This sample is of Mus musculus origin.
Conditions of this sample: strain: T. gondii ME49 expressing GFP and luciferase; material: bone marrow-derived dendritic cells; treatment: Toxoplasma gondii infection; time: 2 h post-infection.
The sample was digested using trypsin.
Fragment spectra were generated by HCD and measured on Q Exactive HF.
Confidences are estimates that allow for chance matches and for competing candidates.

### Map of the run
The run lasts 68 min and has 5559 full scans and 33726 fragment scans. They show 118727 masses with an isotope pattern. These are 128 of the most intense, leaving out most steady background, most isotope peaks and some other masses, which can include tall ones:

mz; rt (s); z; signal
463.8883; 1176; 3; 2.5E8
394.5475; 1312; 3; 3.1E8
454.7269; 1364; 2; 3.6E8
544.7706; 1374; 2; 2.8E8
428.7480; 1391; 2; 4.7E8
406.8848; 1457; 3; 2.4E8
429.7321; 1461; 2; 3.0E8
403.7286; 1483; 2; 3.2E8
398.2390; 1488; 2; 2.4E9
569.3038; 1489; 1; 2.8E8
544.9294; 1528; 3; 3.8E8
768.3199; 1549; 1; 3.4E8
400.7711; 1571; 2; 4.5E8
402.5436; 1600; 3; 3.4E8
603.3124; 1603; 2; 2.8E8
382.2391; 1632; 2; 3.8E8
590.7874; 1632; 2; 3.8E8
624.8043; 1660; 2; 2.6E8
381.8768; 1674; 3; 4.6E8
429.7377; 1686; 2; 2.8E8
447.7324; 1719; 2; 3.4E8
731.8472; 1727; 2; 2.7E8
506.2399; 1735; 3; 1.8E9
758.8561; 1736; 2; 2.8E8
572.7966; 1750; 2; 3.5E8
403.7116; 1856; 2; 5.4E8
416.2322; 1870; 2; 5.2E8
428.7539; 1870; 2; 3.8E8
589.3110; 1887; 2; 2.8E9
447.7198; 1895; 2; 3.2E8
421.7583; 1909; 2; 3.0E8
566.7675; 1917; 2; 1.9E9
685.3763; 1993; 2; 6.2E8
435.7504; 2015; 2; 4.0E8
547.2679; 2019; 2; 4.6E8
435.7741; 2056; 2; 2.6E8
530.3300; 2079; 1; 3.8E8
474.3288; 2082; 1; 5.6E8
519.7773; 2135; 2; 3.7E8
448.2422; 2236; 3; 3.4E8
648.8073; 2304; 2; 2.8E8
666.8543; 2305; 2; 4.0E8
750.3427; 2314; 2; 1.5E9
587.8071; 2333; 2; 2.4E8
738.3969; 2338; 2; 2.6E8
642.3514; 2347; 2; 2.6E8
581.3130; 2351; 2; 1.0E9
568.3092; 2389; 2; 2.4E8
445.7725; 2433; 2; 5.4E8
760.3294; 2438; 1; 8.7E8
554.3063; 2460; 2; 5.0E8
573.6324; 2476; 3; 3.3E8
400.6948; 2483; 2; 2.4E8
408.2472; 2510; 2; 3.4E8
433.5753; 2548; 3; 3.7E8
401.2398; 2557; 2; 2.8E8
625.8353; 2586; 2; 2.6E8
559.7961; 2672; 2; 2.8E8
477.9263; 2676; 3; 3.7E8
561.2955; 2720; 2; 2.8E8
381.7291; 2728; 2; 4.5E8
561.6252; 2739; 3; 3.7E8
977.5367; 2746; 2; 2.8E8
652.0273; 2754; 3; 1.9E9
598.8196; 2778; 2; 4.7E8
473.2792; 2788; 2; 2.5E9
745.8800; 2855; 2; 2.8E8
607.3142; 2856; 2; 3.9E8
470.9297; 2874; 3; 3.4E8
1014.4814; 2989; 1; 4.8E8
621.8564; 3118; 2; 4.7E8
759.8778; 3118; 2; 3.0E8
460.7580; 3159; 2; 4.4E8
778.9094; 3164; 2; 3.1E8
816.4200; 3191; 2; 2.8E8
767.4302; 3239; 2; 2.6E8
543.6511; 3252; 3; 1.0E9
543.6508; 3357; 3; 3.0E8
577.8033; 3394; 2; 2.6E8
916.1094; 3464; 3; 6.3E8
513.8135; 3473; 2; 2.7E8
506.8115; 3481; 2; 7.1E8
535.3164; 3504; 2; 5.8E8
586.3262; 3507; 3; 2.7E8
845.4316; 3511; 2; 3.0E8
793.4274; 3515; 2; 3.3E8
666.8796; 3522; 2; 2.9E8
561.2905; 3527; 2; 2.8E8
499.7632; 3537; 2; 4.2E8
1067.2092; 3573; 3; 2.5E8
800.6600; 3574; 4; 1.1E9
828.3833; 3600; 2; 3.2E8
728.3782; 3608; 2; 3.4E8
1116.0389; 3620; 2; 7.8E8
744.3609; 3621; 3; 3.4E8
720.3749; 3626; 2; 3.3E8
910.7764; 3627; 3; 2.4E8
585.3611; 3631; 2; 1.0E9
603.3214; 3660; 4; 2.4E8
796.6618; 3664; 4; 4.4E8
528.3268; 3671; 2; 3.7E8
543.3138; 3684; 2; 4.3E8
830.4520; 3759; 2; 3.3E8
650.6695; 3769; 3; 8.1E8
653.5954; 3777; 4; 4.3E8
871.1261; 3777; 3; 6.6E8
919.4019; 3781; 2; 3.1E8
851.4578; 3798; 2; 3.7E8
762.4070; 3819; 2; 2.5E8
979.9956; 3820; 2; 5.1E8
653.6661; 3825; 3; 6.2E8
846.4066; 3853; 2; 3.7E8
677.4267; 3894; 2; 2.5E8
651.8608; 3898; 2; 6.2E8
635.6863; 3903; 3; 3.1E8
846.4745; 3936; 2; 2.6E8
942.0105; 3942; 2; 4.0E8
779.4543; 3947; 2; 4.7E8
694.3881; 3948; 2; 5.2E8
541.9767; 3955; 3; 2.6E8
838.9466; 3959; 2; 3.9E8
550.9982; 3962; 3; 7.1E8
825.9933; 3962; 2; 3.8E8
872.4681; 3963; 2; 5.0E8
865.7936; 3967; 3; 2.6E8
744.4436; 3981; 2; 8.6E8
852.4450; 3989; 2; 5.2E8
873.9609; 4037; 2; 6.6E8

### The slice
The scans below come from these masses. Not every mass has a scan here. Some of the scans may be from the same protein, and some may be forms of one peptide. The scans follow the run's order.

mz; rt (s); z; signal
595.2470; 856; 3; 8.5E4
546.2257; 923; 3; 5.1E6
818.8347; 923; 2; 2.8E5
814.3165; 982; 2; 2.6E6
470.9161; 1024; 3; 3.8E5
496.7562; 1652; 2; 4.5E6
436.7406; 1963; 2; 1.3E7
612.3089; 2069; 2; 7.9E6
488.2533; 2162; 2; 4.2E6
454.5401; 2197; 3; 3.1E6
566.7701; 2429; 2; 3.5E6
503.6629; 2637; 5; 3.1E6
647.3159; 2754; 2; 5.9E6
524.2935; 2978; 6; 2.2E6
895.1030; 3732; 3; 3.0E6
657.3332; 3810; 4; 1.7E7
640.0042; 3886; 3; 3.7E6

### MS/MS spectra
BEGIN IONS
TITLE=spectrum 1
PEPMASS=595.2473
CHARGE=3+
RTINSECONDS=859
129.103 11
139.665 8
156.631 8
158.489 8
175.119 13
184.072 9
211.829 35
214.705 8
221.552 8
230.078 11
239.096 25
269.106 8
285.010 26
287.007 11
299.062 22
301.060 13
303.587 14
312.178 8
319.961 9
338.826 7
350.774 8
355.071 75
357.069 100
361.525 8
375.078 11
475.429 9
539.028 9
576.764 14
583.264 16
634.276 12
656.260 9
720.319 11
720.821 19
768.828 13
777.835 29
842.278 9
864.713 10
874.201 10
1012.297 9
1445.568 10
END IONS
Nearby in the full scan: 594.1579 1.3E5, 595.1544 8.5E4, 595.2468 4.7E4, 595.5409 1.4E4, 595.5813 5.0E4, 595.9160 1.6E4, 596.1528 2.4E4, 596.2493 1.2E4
Rank 1: NDDTADRDNPSTC(triox)RR (confidence 35%)
From: UDP-N-acetylhexosamine pyrophosphorylase-like protein 1 (Uap1l1, Q3TW96), if the peptide is right
Peak annotations: 175.119 y(1) +R, 583.264 y(4) +TC(triox)R, 576.764 y(9)^2, 634.276 y(10)^2 +D, 720.319 y(12)^2 +TA, 777.835 y(13)^2 +D, 230.078 b(2) +ND, 768.828 y(13)-H2O^2, 720.821 y(12)^2 isotope

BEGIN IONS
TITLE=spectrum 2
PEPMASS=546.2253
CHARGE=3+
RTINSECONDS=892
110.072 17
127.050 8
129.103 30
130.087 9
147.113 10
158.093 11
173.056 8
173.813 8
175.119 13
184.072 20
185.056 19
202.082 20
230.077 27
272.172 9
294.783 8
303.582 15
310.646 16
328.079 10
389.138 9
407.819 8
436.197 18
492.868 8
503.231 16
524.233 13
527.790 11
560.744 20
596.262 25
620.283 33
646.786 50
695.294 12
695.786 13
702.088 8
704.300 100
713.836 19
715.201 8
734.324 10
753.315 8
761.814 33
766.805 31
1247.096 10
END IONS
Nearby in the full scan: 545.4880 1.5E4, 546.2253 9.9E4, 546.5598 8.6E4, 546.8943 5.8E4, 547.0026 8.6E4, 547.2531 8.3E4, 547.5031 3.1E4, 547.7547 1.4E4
Rank 1: NDDTADRDNPSTC(cam)R (confidence 99%)
From: UDP-N-acetylhexosamine pyrophosphorylase-like protein 1 (Uap1l1, Q3TW96)
Peak annotations: 175.119 y(1) +R, 436.197 y(3) +TC(cam), 620.283 y(5) +PS, 310.646 y(5)^2, 734.324 y(6) +N, 503.231 y(8)^2 +RD, 560.744 y(9)^2 +D, 596.262 y(10)^2 +A, 646.786 y(11)^2 +T, 704.300 y(12)^2 +D, 761.814 y(13)^2 +D, 230.077 b(2) +ND, 158.093 y(1)-NH3, 695.294 y(12)-H2O^2, 695.786 y(12)-NH3^2, 328.079 b(3)-NH3, 202.082 a(2)

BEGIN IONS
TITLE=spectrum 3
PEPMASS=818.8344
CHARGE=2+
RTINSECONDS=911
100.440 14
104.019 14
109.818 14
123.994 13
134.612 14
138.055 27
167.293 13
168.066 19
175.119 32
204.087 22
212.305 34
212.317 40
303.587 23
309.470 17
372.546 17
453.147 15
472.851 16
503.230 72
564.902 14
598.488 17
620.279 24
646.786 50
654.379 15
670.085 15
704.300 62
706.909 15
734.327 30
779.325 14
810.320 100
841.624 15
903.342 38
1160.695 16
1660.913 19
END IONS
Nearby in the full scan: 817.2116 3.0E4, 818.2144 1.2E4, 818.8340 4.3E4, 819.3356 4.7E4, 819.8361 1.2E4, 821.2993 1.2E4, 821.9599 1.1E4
The same neutral mass as scan 2, in a different charge state and at about the same time. Recurring here: that scan's y(1), y(5), y(6), y(8)^2, y(11)^2 and y(12)^2.
Rank 1: NDDTADRDNPSTC(cam)R (confidence 90%)
From: UDP-N-acetylhexosamine pyrophosphorylase-like protein 1 (Uap1l1, Q3TW96)
Peak annotations: 175.119 y(1) +R, 620.279 y(5), 734.327 y(6) +N, 503.230 y(8)^2 +RD, 646.786 y(11)^2 +TAD, 704.300 y(12)^2 +D, 903.342 b(8), 810.320 prec-NH3^2

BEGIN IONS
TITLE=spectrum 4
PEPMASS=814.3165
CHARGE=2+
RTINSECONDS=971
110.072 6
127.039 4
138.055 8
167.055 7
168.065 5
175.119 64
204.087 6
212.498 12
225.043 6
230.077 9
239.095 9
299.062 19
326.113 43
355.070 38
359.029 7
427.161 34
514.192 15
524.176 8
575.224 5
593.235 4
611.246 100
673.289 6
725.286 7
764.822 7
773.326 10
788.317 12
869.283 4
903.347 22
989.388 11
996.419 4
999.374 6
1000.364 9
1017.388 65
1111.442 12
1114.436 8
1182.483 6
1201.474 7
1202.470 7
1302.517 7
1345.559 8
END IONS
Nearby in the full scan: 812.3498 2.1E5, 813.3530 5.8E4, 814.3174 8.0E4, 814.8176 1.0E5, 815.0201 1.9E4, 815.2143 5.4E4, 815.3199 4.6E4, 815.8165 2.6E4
Relative to scan 2, this peptide measures about 9.04 Da lighter. Shared peaks include that scan's b(2) and y(1). Moved by the same mass: scan 2's y(3) to 427.161, y(5) to 611.246, y(6) to 725.286.
Rank 1: NDDTADRDNPSTC(triox)R (confidence 90%)
From: UDP-N-acetylhexosamine pyrophosphorylase-like protein 1 (Uap1l1, Q3TW96)
Peak annotations: 175.119 y(1) +R, 326.113 y(2) +C(triox), 427.161 y(3) +T, 514.192 y(4) +S, 611.246 y(5) +P, 725.286 y(6) +N, 996.419 y(8) +RD, 1111.442 y(9) +D, 1182.483 y(10) +A, 230.077 b(2) +ND, 788.317 b(7), 903.347 b(8) +D, 1017.388 b(9) +N, 1114.436 b(10) +P, 1201.474 b(11) +S, 1302.517 b(12) +T, 593.235 y(5)-H2O, 999.374 b(9)-H2O, 1000.364 b(9)-NH3, 989.388 a(9), 1202.470 b(11) isotope

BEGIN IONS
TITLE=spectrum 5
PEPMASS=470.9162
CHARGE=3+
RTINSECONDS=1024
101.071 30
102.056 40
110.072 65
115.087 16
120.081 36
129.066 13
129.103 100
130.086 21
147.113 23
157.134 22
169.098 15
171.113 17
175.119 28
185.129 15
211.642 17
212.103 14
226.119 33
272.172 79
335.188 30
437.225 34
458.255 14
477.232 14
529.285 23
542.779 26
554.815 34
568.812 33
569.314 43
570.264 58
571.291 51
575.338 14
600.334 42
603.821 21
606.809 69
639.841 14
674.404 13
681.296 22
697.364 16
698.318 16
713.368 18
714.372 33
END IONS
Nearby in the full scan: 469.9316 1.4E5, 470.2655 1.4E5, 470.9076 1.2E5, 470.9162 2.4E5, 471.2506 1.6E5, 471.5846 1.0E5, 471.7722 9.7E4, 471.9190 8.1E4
Rank 1: KGTAIELQGHNDK (confidence 90%)
From: WD repeat and FYVE domain-containing protein 2 (Wdfy2, Q8BUB4)
Peak annotations: 147.113 y(1) +K, 570.264 y(5), 698.318 y(6) +Q, 600.334 b(6), 129.103 y(1)-H2O, 130.086 y(1)-NH3, 681.296 y(6)-NH3, 169.098 b(2)-NH3, 101.071 Q immonium, 102.056 E immonium, 110.072 H immonium

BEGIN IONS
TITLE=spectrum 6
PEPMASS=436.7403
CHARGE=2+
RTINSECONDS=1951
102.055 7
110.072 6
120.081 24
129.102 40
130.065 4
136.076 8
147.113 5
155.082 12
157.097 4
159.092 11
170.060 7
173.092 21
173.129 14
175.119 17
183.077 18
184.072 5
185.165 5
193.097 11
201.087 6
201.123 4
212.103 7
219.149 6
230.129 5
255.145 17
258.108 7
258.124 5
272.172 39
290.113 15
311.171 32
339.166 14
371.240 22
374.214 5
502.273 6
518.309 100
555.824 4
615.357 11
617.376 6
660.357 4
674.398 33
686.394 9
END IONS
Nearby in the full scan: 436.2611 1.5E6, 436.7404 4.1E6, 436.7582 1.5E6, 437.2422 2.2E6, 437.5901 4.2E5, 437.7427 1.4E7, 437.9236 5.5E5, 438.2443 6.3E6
Rank 1: WALQAGAR (confidence 90%)
From: UDP-N-acetylhexosamine pyrophosphorylase-like protein 1 (Uap1l1, Q3TW96)
Peak annotations: 175.119 y(1) +R, 374.214 y(4) +AGA, 502.273 y(5) +Q, 615.357 y(6) +L, 686.394 y(7) +A, 258.124 b(2) +WA, 230.129 a(2), 159.092 W immonium

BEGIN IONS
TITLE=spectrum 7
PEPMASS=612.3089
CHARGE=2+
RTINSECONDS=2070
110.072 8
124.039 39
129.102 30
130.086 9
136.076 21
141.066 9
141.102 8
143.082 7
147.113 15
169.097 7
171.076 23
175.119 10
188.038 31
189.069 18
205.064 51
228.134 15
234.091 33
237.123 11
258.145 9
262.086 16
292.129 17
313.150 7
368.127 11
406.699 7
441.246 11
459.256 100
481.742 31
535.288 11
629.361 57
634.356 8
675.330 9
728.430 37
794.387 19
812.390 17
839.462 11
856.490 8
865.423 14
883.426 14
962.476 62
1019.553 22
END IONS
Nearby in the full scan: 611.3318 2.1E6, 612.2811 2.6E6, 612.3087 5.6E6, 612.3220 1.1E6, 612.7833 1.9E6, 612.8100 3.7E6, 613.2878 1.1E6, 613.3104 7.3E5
Rank 1: GM(ox)YQVGLPSQK (confidence 99%)
From: UDP-N-acetylhexosamine pyrophosphorylase-like protein 1 (Uap1l1, Q3TW96)
Peak annotations: 147.113 y(1) +K, 459.256 y(4) +PSQ, 629.361 y(6) +GL, 728.430 y(7) +V, 856.490 y(8) +Q, 1019.553 y(9) +Y, 205.064 b(2) +GM(ox), 368.127 b(3) +Y, 129.102 y(1)-H2O, 130.086 y(1)-NH3, 258.145 y(2)-NH3, 441.246 y(4)-H2O, 839.462 y(8)-NH3, 141.066 b(2)-CH4SO, 292.129 internal YQ, 313.150 internal PSQ, 136.076 Y immonium
Likely interfering peptide: AGVLAHLEEER, 2+, precursor 612.32. Ions: 175.119 y(1), 228.134 b(3), 675.330 y(5), 812.390 y(6), 883.426 y(7)

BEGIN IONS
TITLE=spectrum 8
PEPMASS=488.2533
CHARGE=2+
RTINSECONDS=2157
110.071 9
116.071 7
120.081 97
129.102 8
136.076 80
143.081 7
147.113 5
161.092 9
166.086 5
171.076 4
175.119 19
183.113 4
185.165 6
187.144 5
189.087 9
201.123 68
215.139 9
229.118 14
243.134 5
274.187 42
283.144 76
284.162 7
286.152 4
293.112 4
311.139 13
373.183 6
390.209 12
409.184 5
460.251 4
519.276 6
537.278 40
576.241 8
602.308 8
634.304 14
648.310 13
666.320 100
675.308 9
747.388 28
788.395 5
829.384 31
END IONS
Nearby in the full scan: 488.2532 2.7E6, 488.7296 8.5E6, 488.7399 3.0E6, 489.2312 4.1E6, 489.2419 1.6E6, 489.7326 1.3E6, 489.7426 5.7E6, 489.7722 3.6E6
Rank 1: DILDETAAK (confidence 99%)
From: Immunity-related GTPase family M protein 2 (Irgm2, A0A140LIF8)
Peak annotations: 147.113 y(1) +K, 519.276 y(5), 634.304 y(6) +D, 747.388 y(7) +L, 229.118 b(2) +DI, 129.102 y(1)-H2O, 201.123 a(2)
Likely interfering peptide: FYEFSQR, 2+, precursor 488.73. Ions: 175.119 y(1), 311.139 b(2), 390.209 y(3), 537.278 y(4), 666.320 y(5), 829.384 y(6)

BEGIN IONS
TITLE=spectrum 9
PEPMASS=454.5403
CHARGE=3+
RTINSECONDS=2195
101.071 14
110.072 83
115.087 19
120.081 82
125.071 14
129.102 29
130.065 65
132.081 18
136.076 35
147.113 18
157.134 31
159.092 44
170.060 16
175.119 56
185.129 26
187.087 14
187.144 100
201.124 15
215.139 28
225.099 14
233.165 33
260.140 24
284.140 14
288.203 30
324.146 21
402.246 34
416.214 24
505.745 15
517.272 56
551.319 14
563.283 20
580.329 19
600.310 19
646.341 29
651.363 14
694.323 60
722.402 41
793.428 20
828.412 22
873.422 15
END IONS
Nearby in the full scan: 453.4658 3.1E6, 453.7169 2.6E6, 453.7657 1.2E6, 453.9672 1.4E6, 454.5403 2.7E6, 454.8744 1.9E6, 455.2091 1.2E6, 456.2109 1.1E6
Rank 1: TWHSWM(ox)DNIR (confidence 90%)
From: Valine--tRNA ligase (Vars1, Q9Z1Q9)
Peak annotations: 175.119 y(1) +R, 288.203 y(2) +I, 402.246 y(3) +N, 517.272 y(4) +D, 600.310 y(5)-CH4SO, 324.146 y(5)-NH3^2, 873.422 y(7)-CH4SO, 260.140 a(2), 110.072 H immonium, 159.092 W immonium

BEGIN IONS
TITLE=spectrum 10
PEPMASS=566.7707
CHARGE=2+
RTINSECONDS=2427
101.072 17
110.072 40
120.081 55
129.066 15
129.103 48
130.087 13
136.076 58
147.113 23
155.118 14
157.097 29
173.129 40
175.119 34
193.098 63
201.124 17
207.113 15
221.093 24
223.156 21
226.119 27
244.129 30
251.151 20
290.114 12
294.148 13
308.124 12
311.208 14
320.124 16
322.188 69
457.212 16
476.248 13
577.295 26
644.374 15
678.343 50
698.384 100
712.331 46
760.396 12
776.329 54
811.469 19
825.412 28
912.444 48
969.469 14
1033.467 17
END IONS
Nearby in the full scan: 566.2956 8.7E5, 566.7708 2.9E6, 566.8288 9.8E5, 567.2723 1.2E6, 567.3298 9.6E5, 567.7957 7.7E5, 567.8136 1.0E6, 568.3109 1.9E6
Rank 1: VGSIGFDYM(ox)K (confidence 99%)
From: Immunity-related GTPase family M protein 2 (Irgm2, A0A140LIF8)
Peak annotations: 147.113 y(1) +K, 294.148 y(2) +M(ox), 457.212 y(3) +Y, 776.329 y(6) +GFD, 1033.467 y(9) +GSI, 157.097 b(2) +VG, 244.129 b(3) +S, 130.087 y(1)-NH3, 712.331 y(6)-CH4SO, 825.412 y(7)-CH4SO, 912.444 y(8)-CH4SO, 969.469 y(9)-CH4SO, 226.119 b(3)-H2O, 129.103 a(2), 320.124 internal GFD, 120.081 F immonium, 136.076 Y immonium

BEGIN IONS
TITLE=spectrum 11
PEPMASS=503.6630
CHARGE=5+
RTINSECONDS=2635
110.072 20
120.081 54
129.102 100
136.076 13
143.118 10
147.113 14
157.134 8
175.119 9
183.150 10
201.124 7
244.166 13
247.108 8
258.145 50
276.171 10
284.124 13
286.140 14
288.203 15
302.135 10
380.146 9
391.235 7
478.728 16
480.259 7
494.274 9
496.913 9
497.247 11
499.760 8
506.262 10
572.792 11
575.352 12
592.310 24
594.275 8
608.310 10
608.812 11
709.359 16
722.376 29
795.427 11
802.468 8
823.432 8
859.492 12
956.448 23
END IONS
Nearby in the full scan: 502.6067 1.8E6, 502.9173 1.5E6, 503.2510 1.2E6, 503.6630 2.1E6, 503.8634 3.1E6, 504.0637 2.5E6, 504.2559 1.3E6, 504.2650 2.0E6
Rank 1: VKEHPM(ox)FLVSVFKPESHDFPK (confidence 90%)
From: Immunity-related GTPase family M protein 2 (Irgm2, A0A140LIF8)
Peak annotations: 147.113 y(1) +K, 244.166 y(2) +P, 391.235 y(3) +F, 506.262 y(4) +D, 956.448 y(8), 478.728 y(8)^2, 709.359 y(12)^2, 494.274 b(4), 499.760 b(8)^2, 129.102 y(1)-H2O, 110.072 H immonium, 120.081 F immonium

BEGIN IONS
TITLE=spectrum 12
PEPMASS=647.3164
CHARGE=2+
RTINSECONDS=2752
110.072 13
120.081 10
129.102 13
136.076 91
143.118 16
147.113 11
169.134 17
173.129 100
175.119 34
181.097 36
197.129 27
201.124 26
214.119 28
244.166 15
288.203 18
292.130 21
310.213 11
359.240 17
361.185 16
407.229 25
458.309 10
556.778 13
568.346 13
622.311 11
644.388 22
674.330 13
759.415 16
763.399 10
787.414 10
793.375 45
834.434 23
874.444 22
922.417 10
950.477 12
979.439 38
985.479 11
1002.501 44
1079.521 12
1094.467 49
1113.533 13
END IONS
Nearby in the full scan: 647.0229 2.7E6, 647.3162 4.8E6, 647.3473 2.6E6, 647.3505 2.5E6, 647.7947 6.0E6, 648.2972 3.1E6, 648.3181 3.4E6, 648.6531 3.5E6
Rank 1: YQQDDWVLAR (confidence 99%)
From: Immunity-related GTPase family M protein 2 (Irgm2, A0A140LIF8)
Peak annotations: 175.119 y(1) +R, 359.240 y(3) +LA, 458.309 y(4) +V, 644.388 y(5) +W, 759.415 y(6) +D, 874.444 y(7) +D, 1002.501 y(8) +Q, 292.130 b(2) +YQ, 985.479 y(8)-NH3, 1113.533 y(9)-NH3, 556.778 y(9)-H2O^2, 136.076 Y immonium
Likely interfering peptide: VNFVAGAVEPYK, 2+, precursor 647.34. Ions: 147.113 y(1), 214.119 b(2), 361.185 b(3), 407.229 y(3), 763.399 y(7), 834.434 y(8)

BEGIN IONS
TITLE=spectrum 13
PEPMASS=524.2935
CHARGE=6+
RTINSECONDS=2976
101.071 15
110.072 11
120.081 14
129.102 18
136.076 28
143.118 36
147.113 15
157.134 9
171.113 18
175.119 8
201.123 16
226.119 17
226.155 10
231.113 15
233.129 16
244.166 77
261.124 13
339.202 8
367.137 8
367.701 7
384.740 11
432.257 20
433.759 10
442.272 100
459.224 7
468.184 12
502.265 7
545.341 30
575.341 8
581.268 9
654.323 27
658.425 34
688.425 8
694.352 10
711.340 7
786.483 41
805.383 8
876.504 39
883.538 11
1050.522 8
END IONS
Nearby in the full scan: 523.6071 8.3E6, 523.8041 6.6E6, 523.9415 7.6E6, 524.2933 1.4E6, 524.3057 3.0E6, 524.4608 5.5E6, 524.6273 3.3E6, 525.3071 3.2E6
Rank 1: not identified
A peptide near this m/z would explain some peaks: YPQLLSGIR, 2+, precursor 523.80. Ions: 175.119 y(1), 261.124 b(2), 432.257 y(4), 502.265 b(4), 545.341 y(5), 658.425 y(6), 786.483 y(7), 883.538 y(8)

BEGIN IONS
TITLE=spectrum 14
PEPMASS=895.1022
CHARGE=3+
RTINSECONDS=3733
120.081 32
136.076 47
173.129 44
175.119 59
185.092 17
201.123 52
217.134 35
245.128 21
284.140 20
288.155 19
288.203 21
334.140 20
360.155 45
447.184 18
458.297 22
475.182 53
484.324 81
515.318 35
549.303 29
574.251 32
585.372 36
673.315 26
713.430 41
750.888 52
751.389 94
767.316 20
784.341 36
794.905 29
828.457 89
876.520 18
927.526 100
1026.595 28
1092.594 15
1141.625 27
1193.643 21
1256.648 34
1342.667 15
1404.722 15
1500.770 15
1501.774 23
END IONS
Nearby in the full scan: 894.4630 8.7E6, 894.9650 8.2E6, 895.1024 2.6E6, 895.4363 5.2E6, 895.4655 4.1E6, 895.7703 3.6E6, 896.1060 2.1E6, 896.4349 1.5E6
Rank 1: QGTHC(cam)TVPWYIM(ox)TSEFTLGPTIK (confidence 90%)
From: UDP-N-acetylhexosamine pyrophosphorylase-like protein 1 (Uap1l1, Q3TW96)
Peak annotations: 458.297 y(4), 515.318 y(5) +G, 876.520 y(8) +FTL, 1092.594 y(10) +SE, 1193.643 y(11) +T, 784.341 b(7), 767.316 b(7)-NH3, 120.081 F immonium, 136.076 Y immonium
Likely interfering peptide: SLSPFDDVVDQTPVIR, 2+, precursor 894.46. Ions: 175.119 y(1), 201.123 b(2), 288.155 b(3), 288.203 y(2), 484.324 y(4), 585.372 y(5), 713.430 y(6), 828.457 y(7), 927.526 y(8), 1026.595 y(9), 1141.625 y(10), 1256.648 y(11), 1500.770 y(13)

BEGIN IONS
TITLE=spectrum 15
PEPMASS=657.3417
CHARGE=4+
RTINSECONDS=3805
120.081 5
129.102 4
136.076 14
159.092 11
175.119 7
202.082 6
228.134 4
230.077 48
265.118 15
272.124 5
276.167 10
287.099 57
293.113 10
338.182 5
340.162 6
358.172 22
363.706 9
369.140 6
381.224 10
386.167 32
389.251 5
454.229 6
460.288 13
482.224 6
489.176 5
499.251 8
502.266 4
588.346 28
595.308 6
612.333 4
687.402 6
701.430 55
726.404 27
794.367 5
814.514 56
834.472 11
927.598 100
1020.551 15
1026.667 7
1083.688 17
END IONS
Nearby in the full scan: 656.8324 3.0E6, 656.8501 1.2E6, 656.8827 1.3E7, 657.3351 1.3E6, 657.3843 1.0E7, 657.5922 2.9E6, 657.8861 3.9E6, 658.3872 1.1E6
Rank 1: unidentified

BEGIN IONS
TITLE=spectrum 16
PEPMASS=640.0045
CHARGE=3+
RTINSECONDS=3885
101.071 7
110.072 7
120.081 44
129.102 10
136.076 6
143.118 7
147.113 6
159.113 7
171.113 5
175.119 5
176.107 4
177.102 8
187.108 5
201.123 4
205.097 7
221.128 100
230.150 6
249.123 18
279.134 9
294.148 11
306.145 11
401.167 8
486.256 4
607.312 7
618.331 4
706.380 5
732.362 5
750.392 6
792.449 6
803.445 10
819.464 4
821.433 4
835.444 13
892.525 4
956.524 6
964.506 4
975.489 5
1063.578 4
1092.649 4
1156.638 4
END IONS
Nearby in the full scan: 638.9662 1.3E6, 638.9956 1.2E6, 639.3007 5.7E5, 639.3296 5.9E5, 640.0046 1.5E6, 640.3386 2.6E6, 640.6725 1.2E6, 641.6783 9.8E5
Rank 1: TFGLDDISLHLVALEM(ox)K (confidence 95%)
From: Immunity-related GTPase family M protein 2 (Irgm2, A0A140LIF8)
Peak annotations: 147.113 y(1) +K, 294.148 y(2) +M(ox), 607.312 y(5) +ALE, 706.380 y(6) +V, 819.464 y(7) +L, 956.524 y(8) +H, 1156.638 y(10) +SL, 750.392 y(13)^2 +DDI, 835.444 y(15)^2 +GL, 249.123 b(2) +TF, 306.145 b(3) +G, 129.102 y(1)-H2O, 230.150 y(2)-CH4SO, 892.525 y(8)-CH4SO, 803.445 y(15)-CH4SO^2, 221.128 a(2), 143.118 internal GL-CO, 171.113 internal GL, 177.102 internal FG-CO, 201.123 internal IS, 205.097 internal FG, 401.167 internal GLDD, 110.072 H immonium, 120.081 F immonium

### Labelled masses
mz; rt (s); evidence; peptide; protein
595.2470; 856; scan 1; NDDTADRDNPSTC(triox)RR (only a guess); Uap1l1, if the peptide is right
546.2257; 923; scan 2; NDDTADRDNPSTC(cam)R; Uap1l1
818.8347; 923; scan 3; NDDTADRDNPSTC(cam)R; Uap1l1
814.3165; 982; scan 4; NDDTADRDNPSTC(triox)R; Uap1l1
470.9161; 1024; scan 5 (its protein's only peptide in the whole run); KGTAIELQGHNDK; Wdfy2 (rests on one peptide)
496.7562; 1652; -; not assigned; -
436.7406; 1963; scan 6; WALQAGAR; Uap1l1
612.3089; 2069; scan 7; GM(ox)YQVGLPSQK; Uap1l1
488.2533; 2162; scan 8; DILDETAAK; Irgm2
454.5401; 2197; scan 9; TWHSWM(ox)DNIR; Vars1
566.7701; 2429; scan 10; VGSIGFDYM(ox)K; Irgm2
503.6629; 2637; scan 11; VKEHPM(ox)FLVSVFKPESHDFPK; Irgm2
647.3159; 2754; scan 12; YQQDDWVLAR; Irgm2
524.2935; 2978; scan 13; not assigned; -
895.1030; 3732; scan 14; QGTHC(cam)TVPWYIM(ox)TSEFTLGPTIK; Uap1l1
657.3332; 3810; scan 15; not assigned; -
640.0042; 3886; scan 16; TFGLDDISLHLVALEM(ox)K; Irgm2

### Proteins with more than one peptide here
- Scans 2, 3, 4, 6, 7 and 14: 4 peptides of UDP-N-acetylhexosamine pyrophosphorylase-like protein 1 (Uap1l1, Q3TW96). These scans cover residues 126-136, 157-179, 411-424 and 434-441 of its 507 residues. Scan 1 may belong here too.
- Scans 8, 10, 11, 12 and 16: 5 peptides of Immunity-related GTPase family M protein 2 (Irgm2, A0A140LIF8). These scans cover residues 211-231, 298-314, 330-339, 347-356 and 371-379 of its 395 residues.